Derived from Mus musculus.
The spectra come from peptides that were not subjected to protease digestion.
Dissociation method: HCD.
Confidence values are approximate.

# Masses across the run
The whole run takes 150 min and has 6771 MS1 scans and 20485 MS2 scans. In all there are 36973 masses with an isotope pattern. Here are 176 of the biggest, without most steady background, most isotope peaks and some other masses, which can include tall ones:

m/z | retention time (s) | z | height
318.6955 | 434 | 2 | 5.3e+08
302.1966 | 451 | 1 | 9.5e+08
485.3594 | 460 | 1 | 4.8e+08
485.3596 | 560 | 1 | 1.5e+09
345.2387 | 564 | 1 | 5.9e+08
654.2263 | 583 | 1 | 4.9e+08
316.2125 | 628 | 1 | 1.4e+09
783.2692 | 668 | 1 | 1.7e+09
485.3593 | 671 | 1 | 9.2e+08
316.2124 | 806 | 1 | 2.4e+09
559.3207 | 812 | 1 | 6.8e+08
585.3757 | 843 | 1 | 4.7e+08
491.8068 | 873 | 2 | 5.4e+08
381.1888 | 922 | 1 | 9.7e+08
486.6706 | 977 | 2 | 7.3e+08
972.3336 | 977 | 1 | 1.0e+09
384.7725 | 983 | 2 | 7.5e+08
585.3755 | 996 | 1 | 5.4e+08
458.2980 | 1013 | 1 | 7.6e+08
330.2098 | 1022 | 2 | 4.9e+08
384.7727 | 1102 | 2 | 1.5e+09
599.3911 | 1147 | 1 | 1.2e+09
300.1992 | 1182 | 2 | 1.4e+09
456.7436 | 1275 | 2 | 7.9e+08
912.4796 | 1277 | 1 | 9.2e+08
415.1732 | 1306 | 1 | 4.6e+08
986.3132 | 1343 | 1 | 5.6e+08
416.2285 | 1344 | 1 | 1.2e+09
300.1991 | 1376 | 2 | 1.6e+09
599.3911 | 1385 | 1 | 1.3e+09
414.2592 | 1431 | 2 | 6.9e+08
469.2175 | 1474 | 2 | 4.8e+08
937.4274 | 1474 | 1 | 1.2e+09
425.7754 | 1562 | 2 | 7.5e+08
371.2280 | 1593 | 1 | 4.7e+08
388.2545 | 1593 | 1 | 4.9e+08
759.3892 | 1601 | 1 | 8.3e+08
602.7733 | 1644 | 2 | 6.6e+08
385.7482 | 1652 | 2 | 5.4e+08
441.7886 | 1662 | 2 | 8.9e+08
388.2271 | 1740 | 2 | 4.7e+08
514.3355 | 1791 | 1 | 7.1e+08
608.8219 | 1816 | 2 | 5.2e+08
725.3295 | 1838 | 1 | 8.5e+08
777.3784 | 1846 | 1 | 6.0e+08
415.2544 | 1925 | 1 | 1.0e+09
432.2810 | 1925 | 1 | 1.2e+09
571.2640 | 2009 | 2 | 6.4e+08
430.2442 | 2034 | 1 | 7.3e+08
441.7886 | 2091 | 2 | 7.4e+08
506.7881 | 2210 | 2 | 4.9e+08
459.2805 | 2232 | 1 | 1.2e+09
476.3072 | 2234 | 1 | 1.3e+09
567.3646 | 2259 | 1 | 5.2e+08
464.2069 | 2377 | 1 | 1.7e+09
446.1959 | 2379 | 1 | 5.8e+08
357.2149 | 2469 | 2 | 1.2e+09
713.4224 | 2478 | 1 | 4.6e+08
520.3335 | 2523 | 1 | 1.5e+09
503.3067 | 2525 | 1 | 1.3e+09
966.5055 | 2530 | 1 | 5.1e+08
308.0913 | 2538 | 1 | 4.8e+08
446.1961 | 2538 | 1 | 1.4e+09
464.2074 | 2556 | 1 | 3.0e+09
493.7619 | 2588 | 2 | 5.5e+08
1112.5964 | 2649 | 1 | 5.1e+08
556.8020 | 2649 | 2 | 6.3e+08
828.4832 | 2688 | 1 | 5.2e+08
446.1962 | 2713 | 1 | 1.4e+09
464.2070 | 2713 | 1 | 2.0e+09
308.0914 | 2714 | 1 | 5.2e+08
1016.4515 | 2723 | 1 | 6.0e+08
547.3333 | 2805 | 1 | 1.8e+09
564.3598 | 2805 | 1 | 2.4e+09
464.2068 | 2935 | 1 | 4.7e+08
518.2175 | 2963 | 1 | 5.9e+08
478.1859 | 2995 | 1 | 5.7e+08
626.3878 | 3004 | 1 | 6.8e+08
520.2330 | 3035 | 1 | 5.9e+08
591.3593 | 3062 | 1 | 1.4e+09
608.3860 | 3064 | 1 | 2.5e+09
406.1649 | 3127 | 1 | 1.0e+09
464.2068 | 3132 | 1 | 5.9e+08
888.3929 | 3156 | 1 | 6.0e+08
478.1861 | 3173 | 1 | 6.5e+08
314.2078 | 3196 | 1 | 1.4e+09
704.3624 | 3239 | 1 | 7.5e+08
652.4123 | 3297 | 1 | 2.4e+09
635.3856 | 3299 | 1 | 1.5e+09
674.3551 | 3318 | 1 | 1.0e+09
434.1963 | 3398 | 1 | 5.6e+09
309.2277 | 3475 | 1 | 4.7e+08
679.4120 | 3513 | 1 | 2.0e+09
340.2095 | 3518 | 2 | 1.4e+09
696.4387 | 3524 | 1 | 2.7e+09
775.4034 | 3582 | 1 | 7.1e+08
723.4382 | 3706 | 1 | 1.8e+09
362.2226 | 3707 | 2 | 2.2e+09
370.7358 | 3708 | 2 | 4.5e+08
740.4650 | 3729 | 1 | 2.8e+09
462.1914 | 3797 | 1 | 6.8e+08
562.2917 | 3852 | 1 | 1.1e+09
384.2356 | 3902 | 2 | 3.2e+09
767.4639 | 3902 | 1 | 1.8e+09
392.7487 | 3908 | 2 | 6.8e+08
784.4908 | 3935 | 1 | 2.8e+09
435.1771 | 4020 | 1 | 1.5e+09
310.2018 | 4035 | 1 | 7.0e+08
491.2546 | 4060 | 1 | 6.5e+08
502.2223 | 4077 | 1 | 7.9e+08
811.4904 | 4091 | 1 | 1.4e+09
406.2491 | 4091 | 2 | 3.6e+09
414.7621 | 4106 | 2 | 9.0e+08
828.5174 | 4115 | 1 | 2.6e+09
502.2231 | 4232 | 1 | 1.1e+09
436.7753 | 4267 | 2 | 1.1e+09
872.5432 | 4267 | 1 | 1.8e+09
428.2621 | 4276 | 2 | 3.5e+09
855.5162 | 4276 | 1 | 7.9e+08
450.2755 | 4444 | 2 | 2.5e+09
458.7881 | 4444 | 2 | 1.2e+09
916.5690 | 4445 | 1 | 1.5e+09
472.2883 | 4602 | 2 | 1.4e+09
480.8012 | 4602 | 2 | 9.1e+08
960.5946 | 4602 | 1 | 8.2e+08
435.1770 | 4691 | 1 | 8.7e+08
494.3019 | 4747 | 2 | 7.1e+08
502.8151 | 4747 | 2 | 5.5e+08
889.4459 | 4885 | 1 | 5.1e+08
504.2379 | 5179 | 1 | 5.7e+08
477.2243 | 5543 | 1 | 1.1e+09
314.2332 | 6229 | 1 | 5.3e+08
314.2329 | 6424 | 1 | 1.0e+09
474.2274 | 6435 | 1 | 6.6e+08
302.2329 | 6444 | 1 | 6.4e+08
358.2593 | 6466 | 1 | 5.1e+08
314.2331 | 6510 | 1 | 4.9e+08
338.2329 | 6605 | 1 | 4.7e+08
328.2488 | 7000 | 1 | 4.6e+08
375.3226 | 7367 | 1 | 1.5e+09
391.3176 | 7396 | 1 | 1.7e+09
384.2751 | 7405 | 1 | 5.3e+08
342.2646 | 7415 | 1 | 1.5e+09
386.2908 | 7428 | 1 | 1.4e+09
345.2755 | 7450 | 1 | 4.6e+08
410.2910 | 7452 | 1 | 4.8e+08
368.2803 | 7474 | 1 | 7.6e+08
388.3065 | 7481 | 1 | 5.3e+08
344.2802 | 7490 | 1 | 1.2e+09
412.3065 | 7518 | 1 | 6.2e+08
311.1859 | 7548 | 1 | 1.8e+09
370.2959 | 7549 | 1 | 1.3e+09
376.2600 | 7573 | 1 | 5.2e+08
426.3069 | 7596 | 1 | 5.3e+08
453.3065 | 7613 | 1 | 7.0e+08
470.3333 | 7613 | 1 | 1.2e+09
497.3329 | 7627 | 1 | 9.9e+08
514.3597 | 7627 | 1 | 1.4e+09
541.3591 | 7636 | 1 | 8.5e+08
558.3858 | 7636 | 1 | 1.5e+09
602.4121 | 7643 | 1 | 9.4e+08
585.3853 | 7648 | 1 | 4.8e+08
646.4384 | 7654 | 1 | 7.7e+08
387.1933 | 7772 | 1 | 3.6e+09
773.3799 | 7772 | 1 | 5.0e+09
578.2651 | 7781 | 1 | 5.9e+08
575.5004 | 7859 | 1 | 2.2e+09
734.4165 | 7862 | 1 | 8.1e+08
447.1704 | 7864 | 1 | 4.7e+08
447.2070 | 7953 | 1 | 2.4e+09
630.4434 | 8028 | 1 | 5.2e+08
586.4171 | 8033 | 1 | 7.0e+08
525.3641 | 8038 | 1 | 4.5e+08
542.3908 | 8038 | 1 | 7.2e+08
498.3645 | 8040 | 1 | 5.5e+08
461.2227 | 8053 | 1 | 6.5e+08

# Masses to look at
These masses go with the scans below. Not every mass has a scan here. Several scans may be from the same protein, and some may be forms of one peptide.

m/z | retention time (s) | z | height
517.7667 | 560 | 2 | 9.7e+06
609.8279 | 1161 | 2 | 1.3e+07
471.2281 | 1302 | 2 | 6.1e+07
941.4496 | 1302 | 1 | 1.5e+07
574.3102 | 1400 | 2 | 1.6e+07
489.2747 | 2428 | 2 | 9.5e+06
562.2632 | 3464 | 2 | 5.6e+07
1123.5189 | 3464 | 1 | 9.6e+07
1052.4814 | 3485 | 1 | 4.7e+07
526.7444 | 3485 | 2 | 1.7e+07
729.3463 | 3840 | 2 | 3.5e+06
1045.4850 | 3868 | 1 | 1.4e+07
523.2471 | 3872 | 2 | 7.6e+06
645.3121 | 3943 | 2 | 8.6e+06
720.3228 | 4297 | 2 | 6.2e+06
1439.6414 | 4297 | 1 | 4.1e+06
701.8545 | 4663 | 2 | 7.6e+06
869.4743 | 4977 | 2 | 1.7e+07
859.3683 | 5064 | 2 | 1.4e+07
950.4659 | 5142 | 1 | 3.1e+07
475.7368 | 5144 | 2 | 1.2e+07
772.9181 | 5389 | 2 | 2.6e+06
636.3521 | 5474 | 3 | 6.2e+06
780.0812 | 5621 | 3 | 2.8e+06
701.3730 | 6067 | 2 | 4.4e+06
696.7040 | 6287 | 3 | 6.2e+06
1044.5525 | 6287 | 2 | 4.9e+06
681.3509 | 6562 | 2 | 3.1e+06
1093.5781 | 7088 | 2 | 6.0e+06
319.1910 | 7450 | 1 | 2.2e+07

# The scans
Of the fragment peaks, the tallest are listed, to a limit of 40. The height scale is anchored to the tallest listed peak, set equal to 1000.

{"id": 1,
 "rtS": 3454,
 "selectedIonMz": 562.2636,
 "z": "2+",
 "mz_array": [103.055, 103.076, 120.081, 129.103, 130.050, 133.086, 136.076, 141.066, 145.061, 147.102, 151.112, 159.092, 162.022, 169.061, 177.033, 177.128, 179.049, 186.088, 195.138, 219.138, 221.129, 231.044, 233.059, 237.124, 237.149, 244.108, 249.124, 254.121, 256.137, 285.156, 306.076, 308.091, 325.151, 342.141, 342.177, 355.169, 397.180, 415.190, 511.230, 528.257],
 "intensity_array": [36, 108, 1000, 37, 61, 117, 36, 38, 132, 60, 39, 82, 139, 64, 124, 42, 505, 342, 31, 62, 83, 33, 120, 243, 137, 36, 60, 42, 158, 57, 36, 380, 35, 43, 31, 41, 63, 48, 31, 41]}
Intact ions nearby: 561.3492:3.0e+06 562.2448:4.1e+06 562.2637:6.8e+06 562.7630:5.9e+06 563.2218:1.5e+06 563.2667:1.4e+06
Ion assignments:
* 237.124 = y2 +FA
* 186.088 = b2 +AN
* 285.156 = b3 +V
* 342.177 = b4 +G
* 528.257 = b5 +W
* 169.061 = b2-NH3
* 325.151 = b4-NH3
* 511.230 = b5-NH3
* 145.061 = internal GS
* 221.129 = internal TF-CO
* 244.108 = internal GW
* 249.124 = internal TF
* 120.081 = imm. F
* 159.092 = imm. W
Peptide: ANVGWNGSTFA, confident, 99%

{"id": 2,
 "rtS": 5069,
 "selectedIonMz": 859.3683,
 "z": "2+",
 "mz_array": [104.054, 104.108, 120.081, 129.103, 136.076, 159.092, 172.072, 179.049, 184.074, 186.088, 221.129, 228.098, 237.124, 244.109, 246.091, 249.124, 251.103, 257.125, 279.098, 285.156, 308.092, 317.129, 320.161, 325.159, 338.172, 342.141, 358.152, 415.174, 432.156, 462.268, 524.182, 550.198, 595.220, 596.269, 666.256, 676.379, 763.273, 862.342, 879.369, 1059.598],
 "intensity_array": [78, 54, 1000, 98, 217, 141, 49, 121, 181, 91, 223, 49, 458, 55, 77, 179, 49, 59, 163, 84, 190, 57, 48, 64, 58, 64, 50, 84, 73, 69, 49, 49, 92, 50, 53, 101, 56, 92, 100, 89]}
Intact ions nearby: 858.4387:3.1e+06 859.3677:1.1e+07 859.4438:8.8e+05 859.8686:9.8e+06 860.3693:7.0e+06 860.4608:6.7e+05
Ion assignments:
* 237.124 = y2 +FA
* 338.172 = y3 +T
* 596.269 = y6 +NGS
* 279.098 = b2 +YD
* 524.182 = b4 +MN
* 595.220 = b5 +A
* 666.256 = b6 +A
* 879.369 = b8 +NV
* 320.161 = y3-H2O
* 763.273 = b7-NH3
* 862.342 = b8-NH3
* 251.103 = a2
* 172.072 = internal NG
* 186.088 = internal NA
* 221.129 = internal TF-CO
* 244.109 = internal GW
* 246.091 = internal MN
* 249.124 = internal TF
* 257.125 = internal NAA
* 285.156 = internal ANV
* 317.129 = internal MNA
* 358.152 = internal GWN
* 415.174 = internal GWNG
* 432.156 = internal DMNA
* 104.054 = imm. M
* 120.081 = imm. F
* 136.076 = imm. Y
* 159.092 = imm. W
Peptide: YDMNAANVGWNGSTFA, confident, 99%

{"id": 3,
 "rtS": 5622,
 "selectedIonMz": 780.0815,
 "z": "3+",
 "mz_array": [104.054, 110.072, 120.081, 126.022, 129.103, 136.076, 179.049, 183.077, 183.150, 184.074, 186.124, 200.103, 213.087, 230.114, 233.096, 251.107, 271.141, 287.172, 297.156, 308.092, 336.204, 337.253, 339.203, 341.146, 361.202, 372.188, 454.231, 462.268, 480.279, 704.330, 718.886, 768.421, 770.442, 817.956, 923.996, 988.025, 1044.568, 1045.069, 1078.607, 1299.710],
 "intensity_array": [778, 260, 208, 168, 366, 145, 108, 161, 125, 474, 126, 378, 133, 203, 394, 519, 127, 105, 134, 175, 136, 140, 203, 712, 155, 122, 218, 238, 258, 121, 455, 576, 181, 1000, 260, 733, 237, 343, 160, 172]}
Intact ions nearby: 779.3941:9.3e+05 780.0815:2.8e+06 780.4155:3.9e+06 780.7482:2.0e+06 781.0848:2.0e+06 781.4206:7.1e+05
Ion assignments:
* 251.107 = y2 +MT
* 704.330 = y6
* 200.103 = b2 +AQ
* 271.141 = b3 +A
* 372.188 = b4 +T
* 1299.710 = b13
* 718.886 = b14(2+) +H
* 768.421 = b15(2+) +V
* 817.956 = b16(2+) +V
* 923.996 = b18(2+) +PD
* 988.025 = b19(2+) +Q
* 1044.568 = b20(2+) +L
* 233.096 = y2-H2O
* 183.077 = b2-NH3
* 186.124 = internal GK
* 213.087 = internal PD
* 230.114 = internal ATG
* 287.172 = internal TGK
* 297.156 = internal PAQ
* 336.204 = internal VHV
* 341.146 = internal PDQ
* 454.231 = internal PDQL
* 104.054 = imm. M
* 110.072 = imm. H
* 136.076 = imm. Y
* 1045.069 = b20(2+)+i
Peptide: AQATGKPAQYIAVHVVPDQLMT, probable, 90%

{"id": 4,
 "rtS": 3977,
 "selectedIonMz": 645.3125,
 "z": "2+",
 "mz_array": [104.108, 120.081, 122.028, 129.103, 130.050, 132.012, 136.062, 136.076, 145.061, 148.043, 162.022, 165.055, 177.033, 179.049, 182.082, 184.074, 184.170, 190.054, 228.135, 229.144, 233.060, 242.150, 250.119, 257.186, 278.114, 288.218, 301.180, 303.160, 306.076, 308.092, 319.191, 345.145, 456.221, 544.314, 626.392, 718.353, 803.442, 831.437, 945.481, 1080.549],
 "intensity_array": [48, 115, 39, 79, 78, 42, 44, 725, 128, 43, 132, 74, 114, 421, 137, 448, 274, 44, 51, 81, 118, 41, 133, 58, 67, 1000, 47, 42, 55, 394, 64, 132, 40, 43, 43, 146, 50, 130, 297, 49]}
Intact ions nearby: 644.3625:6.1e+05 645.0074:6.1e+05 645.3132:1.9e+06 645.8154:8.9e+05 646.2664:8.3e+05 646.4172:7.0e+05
Ion assignments:
* 182.082 = y1 +Y
* 345.145 = y2 +Y
* 456.221 = b4
* 718.353 = b6 +VY
* 831.437 = b7 +I
* 945.481 = b8 +N
* 803.442 = a7
* 136.076 = imm. Y
Peptide: SPDRVYINYY, confident, 99%

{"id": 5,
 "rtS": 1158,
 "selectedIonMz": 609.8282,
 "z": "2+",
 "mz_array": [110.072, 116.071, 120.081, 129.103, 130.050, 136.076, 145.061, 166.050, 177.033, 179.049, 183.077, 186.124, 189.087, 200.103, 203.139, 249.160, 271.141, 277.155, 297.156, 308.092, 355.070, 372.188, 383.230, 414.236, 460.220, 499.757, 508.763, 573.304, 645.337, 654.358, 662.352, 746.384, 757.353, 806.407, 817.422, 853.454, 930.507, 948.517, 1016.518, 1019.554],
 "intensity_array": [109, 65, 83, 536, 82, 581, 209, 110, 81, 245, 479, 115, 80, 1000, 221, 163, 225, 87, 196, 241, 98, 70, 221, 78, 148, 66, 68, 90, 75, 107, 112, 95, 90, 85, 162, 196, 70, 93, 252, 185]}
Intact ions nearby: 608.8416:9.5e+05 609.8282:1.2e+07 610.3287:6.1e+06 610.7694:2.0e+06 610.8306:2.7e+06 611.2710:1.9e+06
Against scan 3, this peptide measures about 1119.58 Da lighter. Shared peaks include scan 3's b2, b3 and b4.
Ion assignments:
* 203.139 = y2 +IA
* 662.352 = y6
* 948.517 = y9 +TGK
* 1019.554 = y10 +A
* 200.103 = b2 +AQ
* 271.141 = b3 +A
* 372.188 = b4 +T
* 654.358 = b7 +GKP
* 853.454 = b9 +AQ
* 1016.518 = b10 +Y
* 508.763 = b10(2+)
* 930.507 = y9-H2O
* 183.077 = b2-NH3
* 499.757 = b10-H2O(2+)
* 186.124 = internal GK
* 249.160 = internal YI-CO
* 277.155 = internal YI
* 297.156 = internal PAQ
* 460.220 = internal PAQY
* 573.304 = internal PAQYI
* 136.076 = imm. Y
Peptide: AQATGKPAQYIA, confident, 99%

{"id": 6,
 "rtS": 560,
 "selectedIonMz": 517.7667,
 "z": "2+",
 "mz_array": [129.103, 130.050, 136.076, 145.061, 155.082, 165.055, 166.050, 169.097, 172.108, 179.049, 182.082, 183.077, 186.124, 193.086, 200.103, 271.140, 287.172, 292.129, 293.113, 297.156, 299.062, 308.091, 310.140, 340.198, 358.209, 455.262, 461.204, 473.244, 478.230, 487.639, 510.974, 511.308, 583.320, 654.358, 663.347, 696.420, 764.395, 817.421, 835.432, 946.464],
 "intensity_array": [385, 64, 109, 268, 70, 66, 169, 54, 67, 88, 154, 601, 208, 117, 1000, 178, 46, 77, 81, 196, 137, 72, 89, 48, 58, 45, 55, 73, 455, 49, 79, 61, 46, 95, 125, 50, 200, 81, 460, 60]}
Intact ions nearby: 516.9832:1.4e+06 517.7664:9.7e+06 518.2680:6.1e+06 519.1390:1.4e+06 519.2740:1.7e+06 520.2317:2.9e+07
Compared with scan 5, this peptide measures about 184.12 Da lighter. The peaks in common include scan 5's b2, b3 and b7. Moved by the same mass: scan 5's y6 to 478.230 (y4 here), y9 to 764.395 (y7 here), y10 to 835.432 (y8 here).
Ion assignments:
* 182.082 = y1 +Y
* 310.140 = y2 +Q
* 478.230 = y4 +PA
* 663.347 = y6 +GK
* 764.395 = y7 +T
* 835.432 = y8 +A
* 200.103 = b2 +AQ
* 271.140 = b3 +A
* 654.358 = b7
* 292.129 = y2-H2O
* 293.113 = y2-NH3
* 461.204 = y4-NH3
* 817.421 = y8-H2O
* 946.464 = y9-NH3
* 473.244 = y9-H2O(2+)
* 183.077 = b2-NH3
* 172.108 = a2
* 169.097 = internal PA
* 186.124 = internal GK
* 287.172 = internal TGK
* 297.156 = internal PAQ
* 358.209 = internal ATGK
* 136.076 = imm. Y
Peptide: AQATGKPAQY, confident, 99%

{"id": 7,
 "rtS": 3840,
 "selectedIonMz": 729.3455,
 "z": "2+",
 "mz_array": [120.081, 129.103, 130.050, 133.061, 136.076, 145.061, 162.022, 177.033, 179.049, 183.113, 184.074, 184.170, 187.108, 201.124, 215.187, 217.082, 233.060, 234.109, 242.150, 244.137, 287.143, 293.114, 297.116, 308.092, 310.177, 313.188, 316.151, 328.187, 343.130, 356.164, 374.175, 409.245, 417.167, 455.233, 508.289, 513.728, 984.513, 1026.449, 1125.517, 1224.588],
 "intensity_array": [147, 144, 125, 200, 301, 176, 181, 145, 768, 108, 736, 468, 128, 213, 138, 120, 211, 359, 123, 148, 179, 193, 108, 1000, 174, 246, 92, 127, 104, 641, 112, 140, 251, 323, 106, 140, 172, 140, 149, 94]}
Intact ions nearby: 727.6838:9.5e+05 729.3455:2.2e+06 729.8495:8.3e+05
Ion assignments:
* 133.061 = y1 +N
* 234.109 = y2 +T
* 1026.449 = b10
* 513.728 = b10(2+)
* 1125.517 = b11 +V
* 1224.588 = b12 +V
* 217.082 = y2-NH3
* 316.151 = y3-NH3
* 120.081 = imm. F
Peptide: PGHLQEGFGCVVTN, probable, 90%

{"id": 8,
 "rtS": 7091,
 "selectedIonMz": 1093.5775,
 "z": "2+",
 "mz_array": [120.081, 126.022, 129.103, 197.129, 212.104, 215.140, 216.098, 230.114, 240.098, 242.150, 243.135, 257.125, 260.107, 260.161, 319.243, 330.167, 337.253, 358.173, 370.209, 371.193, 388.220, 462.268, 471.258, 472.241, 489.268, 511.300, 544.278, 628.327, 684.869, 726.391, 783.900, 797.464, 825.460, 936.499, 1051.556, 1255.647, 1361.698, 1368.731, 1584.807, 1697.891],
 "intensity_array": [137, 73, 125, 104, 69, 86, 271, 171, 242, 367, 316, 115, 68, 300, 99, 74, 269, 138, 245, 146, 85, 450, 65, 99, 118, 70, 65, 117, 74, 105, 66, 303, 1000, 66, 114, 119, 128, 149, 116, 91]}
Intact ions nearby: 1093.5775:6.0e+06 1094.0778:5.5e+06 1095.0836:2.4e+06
Ion assignments:
* 260.161 = y2 +QL
* 388.220 = y3 +Q
* 489.268 = y4 +T
* 1361.698 = y12
* 936.499 = y17(2+)
* 216.098 = b2 +TN
* 726.391 = b7
* 825.460 = b8 +V
* 1051.556 = b10 +PE
* 1255.647 = b12 +GF
* 628.327 = b12(2+)
* 1368.731 = b13 +L
* 684.869 = b13(2+)
* 1584.807 = b15 +SE
* 1697.891 = b16 +L
* 242.150 = y2-H2O
* 243.135 = y2-NH3
* 370.209 = y3-H2O
* 371.193 = y3-NH3
* 471.258 = y4-H2O
* 472.241 = y4-NH3
* 783.900 = b15-H2O(2+)
* 797.464 = a8
* 197.129 = internal VP
* 212.104 = internal TQ-H2O
* 215.140 = internal LT
* 230.114 = internal TQ
* 257.125 = internal QQ
* 330.167 = internal LSE
* 358.173 = internal TQQ
* 511.300 = internal PRASV
* 544.278 = internal PEGFL
* 120.081 = imm. F
Peptide: TNVPRASVPEGFLSELTQQL, confident, 99%

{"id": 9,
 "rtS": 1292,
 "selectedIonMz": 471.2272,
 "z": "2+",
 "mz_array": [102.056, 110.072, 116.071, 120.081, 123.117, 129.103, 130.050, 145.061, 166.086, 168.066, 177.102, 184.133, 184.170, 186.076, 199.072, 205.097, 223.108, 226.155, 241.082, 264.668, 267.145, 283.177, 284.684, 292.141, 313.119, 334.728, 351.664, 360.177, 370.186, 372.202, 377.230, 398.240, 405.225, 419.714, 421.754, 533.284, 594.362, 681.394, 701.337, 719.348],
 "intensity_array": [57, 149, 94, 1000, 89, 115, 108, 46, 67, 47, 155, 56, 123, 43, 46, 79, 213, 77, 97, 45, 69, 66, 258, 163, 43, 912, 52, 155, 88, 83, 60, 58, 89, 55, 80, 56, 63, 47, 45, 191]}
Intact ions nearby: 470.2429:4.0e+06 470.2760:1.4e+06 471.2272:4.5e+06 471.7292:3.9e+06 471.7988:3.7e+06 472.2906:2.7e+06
Ion assignments:
* 223.108 = y2 +FG
* 292.141 = b3 +PGH
* 405.225 = b4 +L
* 533.284 = b5 +Q
* 267.145 = b5(2+)
* 719.348 = b7 +EG
* 360.177 = b7(2+)
* 205.097 = y2-H2O
* 701.337 = b7-H2O
* 351.664 = b7-NH3(2+)
* 377.230 = a4
* 102.056 = imm. E
* 110.072 = imm. H
* 120.081 = imm. F
Peptide: PGHLQEGFG, probable, 95%

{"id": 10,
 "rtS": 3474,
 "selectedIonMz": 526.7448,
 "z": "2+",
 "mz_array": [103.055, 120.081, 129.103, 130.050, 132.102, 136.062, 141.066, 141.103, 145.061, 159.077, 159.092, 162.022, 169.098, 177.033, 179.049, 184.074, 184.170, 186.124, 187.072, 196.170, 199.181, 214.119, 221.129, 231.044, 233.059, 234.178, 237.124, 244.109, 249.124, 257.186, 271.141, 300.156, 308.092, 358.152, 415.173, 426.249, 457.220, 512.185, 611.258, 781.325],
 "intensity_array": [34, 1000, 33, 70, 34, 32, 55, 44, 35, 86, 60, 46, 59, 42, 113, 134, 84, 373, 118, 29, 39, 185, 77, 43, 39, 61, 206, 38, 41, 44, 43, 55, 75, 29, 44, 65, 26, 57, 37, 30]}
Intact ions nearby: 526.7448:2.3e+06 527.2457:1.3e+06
Against scan 1, this peptide measures about 71.04 Da lighter. The peaks in common include scan 1's y2. Shifted by that mass: that scan's b3 to 214.119 (b2 here), b4 to 271.141 (b3 here), b5 to 457.220 (b4 here).
Ion assignments:
* 237.124 = y2 +FA
* 214.119 = b2 +NV
* 271.141 = b3 +G
* 457.220 = b4 +W
* 611.258 = b6-NH3
* 186.124 = a2
* 145.061 = internal GS
* 221.129 = internal TF-CO
* 244.109 = internal GW
* 249.124 = internal TF
* 358.152 = internal GWN
* 415.173 = internal GWNG
* 120.081 = imm. F
* 159.092 = imm. W
Peptide: NVGWNGSTFA, probable, 90%

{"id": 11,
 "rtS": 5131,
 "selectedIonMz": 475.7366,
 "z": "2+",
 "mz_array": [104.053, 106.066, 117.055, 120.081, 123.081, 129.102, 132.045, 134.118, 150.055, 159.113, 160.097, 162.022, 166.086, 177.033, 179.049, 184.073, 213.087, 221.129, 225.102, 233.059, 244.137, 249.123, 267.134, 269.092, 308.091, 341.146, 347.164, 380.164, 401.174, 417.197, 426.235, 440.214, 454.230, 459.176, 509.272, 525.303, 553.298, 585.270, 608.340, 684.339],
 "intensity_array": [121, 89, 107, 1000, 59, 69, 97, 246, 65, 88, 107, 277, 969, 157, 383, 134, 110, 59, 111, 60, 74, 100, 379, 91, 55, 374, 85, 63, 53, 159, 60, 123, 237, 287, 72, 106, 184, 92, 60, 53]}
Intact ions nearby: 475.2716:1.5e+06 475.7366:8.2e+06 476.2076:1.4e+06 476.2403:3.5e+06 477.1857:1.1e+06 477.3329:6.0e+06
Ion assignments:
* 166.086 = y1 +F
* 267.134 = y2 +T
* 440.214 = b4
* 553.298 = b5 +L
* 684.339 = b6 +M
* 249.123 = y2-H2O
* 380.164 = y3-H2O
* 525.303 = a5
* 213.087 = internal PD
* 341.146 = internal PDQ
* 454.230 = internal PDQL
* 585.270 = internal PDQLM
* 104.053 = imm. M
* 120.081 = imm. F
Peptide: VPDQLMTF, confident, 98%

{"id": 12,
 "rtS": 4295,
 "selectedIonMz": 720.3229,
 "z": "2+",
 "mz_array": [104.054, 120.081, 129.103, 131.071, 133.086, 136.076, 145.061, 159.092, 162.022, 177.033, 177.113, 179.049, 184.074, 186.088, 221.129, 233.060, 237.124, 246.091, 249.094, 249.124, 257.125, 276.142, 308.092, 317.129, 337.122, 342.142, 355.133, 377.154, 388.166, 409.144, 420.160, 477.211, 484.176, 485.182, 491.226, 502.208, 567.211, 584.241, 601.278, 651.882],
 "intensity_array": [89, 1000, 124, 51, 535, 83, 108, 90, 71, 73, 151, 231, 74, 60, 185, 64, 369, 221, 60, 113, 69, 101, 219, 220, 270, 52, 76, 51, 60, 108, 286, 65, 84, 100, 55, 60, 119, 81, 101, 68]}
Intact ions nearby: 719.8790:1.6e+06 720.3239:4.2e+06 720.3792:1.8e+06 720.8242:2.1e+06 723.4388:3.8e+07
Compared with scan 2, this peptide measures about 278.09 Da lighter. Recurring here: that scan's y2. Moved by the same mass: scan 2's b4 to 246.091 (b2 here), b5 to 317.129 (b3 here), b6 to 388.166 (b4 here), b8 to 601.278 (b6 here).
Ion assignments:
* 237.124 = y2 +FA
* 246.091 = b2 +MN
* 317.129 = b3 +A
* 388.166 = b4 +A
* 502.208 = b5 +N
* 601.278 = b6 +V
* 485.182 = b5-NH3
* 257.125 = internal NAA
* 104.054 = imm. M
* 120.081 = imm. F
* 159.092 = imm. W
Peptide: MNAANVGWNGSTFA, probable, 90%

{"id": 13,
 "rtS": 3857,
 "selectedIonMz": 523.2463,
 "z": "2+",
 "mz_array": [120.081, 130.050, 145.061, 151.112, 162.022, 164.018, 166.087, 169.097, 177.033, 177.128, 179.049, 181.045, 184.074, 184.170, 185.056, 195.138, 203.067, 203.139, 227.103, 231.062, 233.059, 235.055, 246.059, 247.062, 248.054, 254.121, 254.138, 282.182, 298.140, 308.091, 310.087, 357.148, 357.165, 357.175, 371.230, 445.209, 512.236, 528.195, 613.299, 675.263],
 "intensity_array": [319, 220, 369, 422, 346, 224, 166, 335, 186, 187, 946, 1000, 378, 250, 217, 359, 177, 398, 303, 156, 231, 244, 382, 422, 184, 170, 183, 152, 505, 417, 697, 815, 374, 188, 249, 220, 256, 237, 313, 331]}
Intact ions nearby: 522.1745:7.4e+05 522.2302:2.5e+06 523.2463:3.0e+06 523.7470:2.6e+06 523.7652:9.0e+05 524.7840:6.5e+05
Ion assignments:
* 203.139 = y2 +LA
* 371.230 = y4 +PA
* 231.062 = b2 +DD
* 528.195 = b5 +PEA
* 675.263 = b6 +F
* 203.067 = a2
* 120.081 = imm. F
Peptide: DDPEAFPALA, probable, 90%

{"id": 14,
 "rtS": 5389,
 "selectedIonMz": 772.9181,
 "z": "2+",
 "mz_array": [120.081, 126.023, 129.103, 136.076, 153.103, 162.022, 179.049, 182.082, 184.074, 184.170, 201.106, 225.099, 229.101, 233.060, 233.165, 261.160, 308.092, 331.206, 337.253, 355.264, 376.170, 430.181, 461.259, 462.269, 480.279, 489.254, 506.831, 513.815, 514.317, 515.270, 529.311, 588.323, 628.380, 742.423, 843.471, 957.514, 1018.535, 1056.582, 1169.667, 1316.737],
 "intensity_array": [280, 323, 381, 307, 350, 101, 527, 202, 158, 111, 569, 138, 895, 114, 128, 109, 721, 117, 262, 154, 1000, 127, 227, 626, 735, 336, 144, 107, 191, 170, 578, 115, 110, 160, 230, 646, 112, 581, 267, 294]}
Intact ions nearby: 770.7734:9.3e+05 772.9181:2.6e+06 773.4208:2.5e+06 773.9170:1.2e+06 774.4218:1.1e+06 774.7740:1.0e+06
Ion assignments:
* 529.311 = y5
* 628.380 = y6 +V
* 742.423 = y7 +N
* 843.471 = y8 +T
* 957.514 = y9 +N
* 1056.582 = y10 +V
* 1169.667 = y11 +I
* 1316.737 = y12 +F
* 229.101 = b2 +PM
* 376.170 = b3 +F
* 489.254 = b4 +I
* 588.323 = b5 +V
* 201.106 = a2
* 461.259 = a4
* 233.165 = internal FI-CO
* 261.160 = internal FI
* 120.081 = imm. F
Peptide: PMFIVNTNVPRASV, confident, 99%

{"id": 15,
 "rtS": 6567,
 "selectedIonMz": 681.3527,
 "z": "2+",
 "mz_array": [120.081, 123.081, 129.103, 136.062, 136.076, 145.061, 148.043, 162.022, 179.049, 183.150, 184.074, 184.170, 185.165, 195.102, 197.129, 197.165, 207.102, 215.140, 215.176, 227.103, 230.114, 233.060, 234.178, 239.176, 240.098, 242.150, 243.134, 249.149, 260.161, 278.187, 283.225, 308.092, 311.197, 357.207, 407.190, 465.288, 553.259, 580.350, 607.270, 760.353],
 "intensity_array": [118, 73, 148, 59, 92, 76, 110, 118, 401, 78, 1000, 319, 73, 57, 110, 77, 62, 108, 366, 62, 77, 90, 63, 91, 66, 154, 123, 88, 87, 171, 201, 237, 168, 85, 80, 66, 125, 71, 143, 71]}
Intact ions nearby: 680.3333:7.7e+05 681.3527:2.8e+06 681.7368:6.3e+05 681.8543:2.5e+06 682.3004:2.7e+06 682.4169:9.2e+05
Compared with scan 8, the neutral mass is about 824.45 Da lighter. Recurring here: scan 8's y2. Moved by the same mass: scan 8's b10 to 227.103 (b2 here), b15 to 760.353 (b7 here).
Ion assignments:
* 260.161 = y2 +QL
* 227.103 = b2 +PE
* 760.353 = b7
* 242.150 = y2-H2O
* 243.134 = y2-NH3
* 120.081 = imm. F
Peptide: PEGFLSELTQQL, probable, 90%

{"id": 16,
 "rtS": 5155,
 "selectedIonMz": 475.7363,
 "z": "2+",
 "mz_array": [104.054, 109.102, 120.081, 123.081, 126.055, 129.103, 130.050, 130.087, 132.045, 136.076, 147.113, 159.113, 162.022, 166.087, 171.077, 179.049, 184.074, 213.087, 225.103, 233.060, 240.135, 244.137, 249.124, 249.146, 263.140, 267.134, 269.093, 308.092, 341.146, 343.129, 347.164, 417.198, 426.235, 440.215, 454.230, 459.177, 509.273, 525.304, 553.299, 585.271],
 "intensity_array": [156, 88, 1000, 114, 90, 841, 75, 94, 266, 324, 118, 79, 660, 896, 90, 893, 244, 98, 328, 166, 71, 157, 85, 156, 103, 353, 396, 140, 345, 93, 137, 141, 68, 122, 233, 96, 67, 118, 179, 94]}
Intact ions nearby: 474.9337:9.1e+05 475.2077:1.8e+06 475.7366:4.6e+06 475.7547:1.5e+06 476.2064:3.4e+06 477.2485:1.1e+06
The same precursor as scan 11 and at about the same time. The peaks in common include that scan's b4, b5, y1 and y2.
Ion assignments:
* 166.087 = y1 +F
* 267.134 = y2 +T
* 440.215 = b4
* 553.299 = b5 +L
* 249.124 = y2-H2O
* 525.304 = a5
* 341.146 = internal PDQ
* 454.230 = internal PDQL
* 585.271 = internal PDQLM
* 104.054 = imm. M
* 120.081 = imm. F
Peptide: VPDQLMTF, confident, 98%

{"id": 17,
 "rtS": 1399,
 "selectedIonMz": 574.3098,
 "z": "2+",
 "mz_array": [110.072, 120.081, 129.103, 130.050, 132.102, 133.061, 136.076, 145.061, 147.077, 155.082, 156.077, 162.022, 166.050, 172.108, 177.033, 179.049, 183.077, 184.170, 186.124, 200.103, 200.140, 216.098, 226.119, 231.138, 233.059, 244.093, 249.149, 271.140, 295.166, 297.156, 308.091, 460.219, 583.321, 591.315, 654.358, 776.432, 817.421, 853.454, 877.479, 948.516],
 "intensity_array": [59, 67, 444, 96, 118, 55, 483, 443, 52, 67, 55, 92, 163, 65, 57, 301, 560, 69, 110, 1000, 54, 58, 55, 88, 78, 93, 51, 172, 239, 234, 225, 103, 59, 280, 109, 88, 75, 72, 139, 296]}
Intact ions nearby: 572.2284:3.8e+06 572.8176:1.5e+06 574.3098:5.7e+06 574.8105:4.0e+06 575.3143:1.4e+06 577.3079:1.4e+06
Against scan 5, the neutral mass is about 71.04 Da lighter. The peaks in common include that scan's b2, b3, b7 and b9. Shifted by that mass: that scan's y2 to 132.102 (y1 here), y6 to 591.315 (y5 here), y9 to 877.479 (y8 here), y10 to 948.516 (y9 here).
Ion assignments:
* 132.102 = y1 +I
* 295.166 = y2 +Y
* 591.315 = y5 +PAQ
* 776.432 = y7 +GK
* 877.479 = y8 +T
* 948.516 = y9 +A
* 200.103 = b2 +AQ
* 271.140 = b3 +A
* 654.358 = b7
* 853.454 = b9 +AQ
* 183.077 = b2-NH3
* 172.108 = a2
* 186.124 = internal GK
* 297.156 = internal PAQ
* 460.219 = internal PAQY
* 136.076 = imm. Y
Peptide: AQATGKPAQYI, confident, 99%

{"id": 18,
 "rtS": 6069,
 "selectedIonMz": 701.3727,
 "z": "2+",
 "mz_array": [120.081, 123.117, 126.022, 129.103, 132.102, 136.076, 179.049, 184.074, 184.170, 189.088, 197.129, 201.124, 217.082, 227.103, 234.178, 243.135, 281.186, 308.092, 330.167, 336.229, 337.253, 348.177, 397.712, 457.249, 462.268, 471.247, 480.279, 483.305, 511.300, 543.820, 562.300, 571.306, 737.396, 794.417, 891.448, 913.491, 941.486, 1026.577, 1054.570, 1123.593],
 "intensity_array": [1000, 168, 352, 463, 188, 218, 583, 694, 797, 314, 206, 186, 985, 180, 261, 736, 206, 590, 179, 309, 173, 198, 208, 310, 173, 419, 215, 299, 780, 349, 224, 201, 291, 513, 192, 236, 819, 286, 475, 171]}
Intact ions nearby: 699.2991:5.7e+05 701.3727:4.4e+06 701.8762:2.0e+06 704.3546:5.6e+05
Ion assignments:
* 132.102 = y1 +L
* 348.177 = y3 +SE
* 891.448 = y8
* 511.300 = b5
* 737.396 = b7 +PE
* 794.417 = b8 +G
* 397.712 = b8(2+)
* 941.486 = b9 +F
* 471.247 = b9(2+)
* 1054.570 = b10 +L
* 571.306 = b11(2+) +S
* 243.135 = y2-H2O
* 330.167 = y3-H2O
* 1123.593 = b11-H2O
* 562.300 = b11-H2O(2+)
* 483.305 = a5
* 913.491 = a9
* 1026.577 = a10
* 189.088 = internal SE-CO
* 197.129 = internal VP
* 201.124 = internal LS
* 217.082 = internal SE
* 227.103 = internal PE
* 120.081 = imm. F
Peptide: PRASVPEGFLSEL, confident, 99%

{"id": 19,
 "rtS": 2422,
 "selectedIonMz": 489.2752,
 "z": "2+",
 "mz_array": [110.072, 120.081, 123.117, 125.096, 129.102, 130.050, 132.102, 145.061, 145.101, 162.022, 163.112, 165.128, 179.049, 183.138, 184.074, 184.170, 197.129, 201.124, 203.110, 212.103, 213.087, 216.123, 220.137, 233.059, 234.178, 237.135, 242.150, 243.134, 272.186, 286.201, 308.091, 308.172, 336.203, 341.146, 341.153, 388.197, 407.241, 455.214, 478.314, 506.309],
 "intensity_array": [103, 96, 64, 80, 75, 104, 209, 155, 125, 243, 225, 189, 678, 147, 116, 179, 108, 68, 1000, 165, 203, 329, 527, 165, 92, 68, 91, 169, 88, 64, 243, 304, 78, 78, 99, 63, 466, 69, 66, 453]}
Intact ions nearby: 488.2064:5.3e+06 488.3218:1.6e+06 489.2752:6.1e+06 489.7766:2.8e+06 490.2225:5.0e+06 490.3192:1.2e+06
Ion assignments:
* 132.102 = y1 +L
* 308.172 = b3 +AVH
* 407.241 = b4 +V
* 506.309 = b5 +V
* 242.150 = y2-H2O
* 243.134 = y2-NH3
* 455.214 = y4-NH3
* 478.314 = a5
* 336.203 = internal VHV
* 341.146 = internal PDQ
* 110.072 = imm. H
Peptide: AVHVVPDQL, confident, 99%

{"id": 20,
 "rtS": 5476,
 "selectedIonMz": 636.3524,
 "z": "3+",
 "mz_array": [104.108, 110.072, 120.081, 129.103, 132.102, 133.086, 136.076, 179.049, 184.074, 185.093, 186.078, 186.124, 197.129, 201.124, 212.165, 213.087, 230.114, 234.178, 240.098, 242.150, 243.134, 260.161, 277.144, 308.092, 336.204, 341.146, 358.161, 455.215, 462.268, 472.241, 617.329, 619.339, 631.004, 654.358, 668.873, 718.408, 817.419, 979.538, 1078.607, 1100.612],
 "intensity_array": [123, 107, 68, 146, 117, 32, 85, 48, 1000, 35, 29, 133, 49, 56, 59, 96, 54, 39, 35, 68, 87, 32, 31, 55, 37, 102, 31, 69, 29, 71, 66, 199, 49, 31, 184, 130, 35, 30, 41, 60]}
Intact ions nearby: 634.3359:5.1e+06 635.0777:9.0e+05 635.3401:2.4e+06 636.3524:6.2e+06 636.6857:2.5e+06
Ion assignments:
* 132.102 = y1 +L
* 260.161 = y2 +Q
* 472.241 = y4 +PD
* 230.114 = b3 +ATG
* 654.358 = b7
* 817.419 = b8 +Y
* 1100.612 = b11 +IAV
* 619.339 = b12(2+) +H
* 668.873 = b13(2+) +V
* 718.408 = b14(2+) +V
* 242.150 = y2-H2O
* 243.134 = y2-NH3
* 358.161 = y3-NH3
* 455.215 = y4-NH3
* 336.204 = internal VHV
* 341.146 = internal PDQ
* 110.072 = imm. H
* 136.076 = imm. Y
Peptide: ATGKPAQYIAVHVVPDQL, confident, 99%

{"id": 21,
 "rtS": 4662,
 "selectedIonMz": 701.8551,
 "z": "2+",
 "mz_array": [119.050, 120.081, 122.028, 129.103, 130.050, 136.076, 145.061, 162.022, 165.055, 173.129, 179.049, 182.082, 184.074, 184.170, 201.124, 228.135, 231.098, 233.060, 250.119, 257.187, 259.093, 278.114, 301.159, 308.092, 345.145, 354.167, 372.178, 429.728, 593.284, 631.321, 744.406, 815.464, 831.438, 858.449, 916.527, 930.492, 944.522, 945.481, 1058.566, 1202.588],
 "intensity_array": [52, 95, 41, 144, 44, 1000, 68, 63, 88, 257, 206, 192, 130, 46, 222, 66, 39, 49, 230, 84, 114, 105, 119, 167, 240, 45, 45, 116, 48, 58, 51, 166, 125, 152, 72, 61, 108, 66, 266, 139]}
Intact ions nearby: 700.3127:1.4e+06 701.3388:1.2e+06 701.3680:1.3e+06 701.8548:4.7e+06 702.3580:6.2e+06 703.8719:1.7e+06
Against scan 4, the neutral mass is about 113.09 Da heavier. Shared peaks include scan 4's y1 and y2. Moved by the same mass: scan 4's b6 to 831.438 (b7 here), b7 to 944.522 (b8 here), b8 to 1058.566 (b9 here).
Ion assignments:
* 182.082 = y1 +Y
* 345.145 = y2 +Y
* 1202.588 = y9
* 201.124 = b2 +IS
* 831.438 = b7
* 944.522 = b8 +I
* 1058.566 = b9 +N
* 593.284 = y9-NH3(2+)
* 173.129 = a2
* 916.527 = a8
* 228.135 = internal IN
* 250.119 = internal NY-CO
* 278.114 = internal NY
* 631.321 = internal PDRVY
* 744.406 = internal PDRVYI
* 136.076 = imm. Y
Peptide: ISPDRVYINYY, confident, 99%

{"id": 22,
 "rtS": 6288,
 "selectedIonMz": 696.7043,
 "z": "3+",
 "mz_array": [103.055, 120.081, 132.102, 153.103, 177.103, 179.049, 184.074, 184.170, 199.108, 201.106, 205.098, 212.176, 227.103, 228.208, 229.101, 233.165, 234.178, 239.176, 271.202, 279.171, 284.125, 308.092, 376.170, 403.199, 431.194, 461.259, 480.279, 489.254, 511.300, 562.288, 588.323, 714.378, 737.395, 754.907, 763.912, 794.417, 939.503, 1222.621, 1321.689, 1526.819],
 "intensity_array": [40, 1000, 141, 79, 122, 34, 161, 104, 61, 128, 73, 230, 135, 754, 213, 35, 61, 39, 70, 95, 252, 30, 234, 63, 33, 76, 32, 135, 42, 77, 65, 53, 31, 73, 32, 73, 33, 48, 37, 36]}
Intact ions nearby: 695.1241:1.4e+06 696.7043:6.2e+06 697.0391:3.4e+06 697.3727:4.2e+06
Relative to scan 14, the neutral mass is about 543.27 Da heavier. Shared peaks include scan 14's b2, b3, b4 and b5.
Ion assignments:
* 132.102 = y1 +L
* 279.171 = y2 +F
* 562.288 = y5 +PEG
* 229.101 = b2 +PM
* 376.170 = b3 +F
* 489.254 = b4 +I
* 588.323 = b5 +V
* 714.378 = b13(2+)
* 1526.819 = b14 +V
* 763.912 = b14(2+)
* 754.907 = b14-H2O(2+)
* 201.106 = a2
* 461.259 = a4
* 177.103 = internal GF-CO
* 199.108 = internal PE-CO
* 205.098 = internal GF
* 227.103 = internal PE
* 284.125 = internal PEG
* 431.194 = internal PEGF
* 511.300 = internal PRASV
* 120.081 = imm. F
Peptide: PMFIVNTNVPRASVPEGFL, probable, 90%

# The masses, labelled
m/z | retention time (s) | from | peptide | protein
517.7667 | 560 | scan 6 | AQATGKPAQY | Mif
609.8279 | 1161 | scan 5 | AQATGKPAQYIA | Mif
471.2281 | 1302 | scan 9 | PGHLQEGFG | Serbp1
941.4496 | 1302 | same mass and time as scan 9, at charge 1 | PGHLQEGFG | Serbp1
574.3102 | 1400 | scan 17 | AQATGKPAQYI | Mif
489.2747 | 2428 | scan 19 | AVHVVPDQL | Mif
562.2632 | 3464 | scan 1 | ANVGWNGSTFA | Mif
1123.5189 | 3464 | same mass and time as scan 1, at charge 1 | ANVGWNGSTFA | Mif
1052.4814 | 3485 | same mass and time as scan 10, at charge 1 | NVGWNGSTFA | Mif
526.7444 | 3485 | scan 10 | NVGWNGSTFA | Mif
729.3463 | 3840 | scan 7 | PGHLQEGFGCVVTN | Serbp1
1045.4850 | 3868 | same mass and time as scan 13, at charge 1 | DDPEAFPALA | Serbp1
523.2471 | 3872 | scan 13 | DDPEAFPALA | Serbp1
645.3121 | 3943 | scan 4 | SPDRVYINYY | Mif
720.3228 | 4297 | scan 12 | MNAANVGWNGSTFA | Mif
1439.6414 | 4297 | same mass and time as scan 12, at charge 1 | MNAANVGWNGSTFA | Mif
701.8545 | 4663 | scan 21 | ISPDRVYINYY | Mif
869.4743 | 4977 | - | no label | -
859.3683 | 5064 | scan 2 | YDMNAANVGWNGSTFA | Mif
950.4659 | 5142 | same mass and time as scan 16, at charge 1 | VPDQLMTF | Mif
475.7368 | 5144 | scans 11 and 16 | VPDQLMTF | Mif
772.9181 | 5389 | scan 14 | PMFIVNTNVPRASV | Mif
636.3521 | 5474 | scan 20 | ATGKPAQYIAVHVVPDQL | Mif
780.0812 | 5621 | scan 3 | AQATGKPAQYIAVHVVPDQLMT | Mif
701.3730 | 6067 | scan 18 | PRASVPEGFLSEL | Mif
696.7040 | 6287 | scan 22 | PMFIVNTNVPRASVPEGFL | Mif
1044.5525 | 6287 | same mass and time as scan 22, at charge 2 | PMFIVNTNVPRASVPEGFL | Mif
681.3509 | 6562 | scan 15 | PEGFLSELTQQL | Mif
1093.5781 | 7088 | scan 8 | TNVPRASVPEGFLSELTQQL | Mif
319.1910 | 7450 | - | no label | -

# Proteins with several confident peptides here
- Scans 1, 2, 3, 4, 5, 6, 8, 10, 11, 12, 14, 15, 16, 17, 18, 19, 20, 21 and 22: 18 peptides of Macrophage migration inhibitory factor (Mif, P34884). These scans cover residues 2-50 and 90-115 of its 115 residues.
- Scans 7, 9 and 13: 3 peptides of SERPINE1 mRNA-binding protein 1 (Serbp1, Q9CY58). These scans cover residues 2-15 and 398-407 of its 407 residues.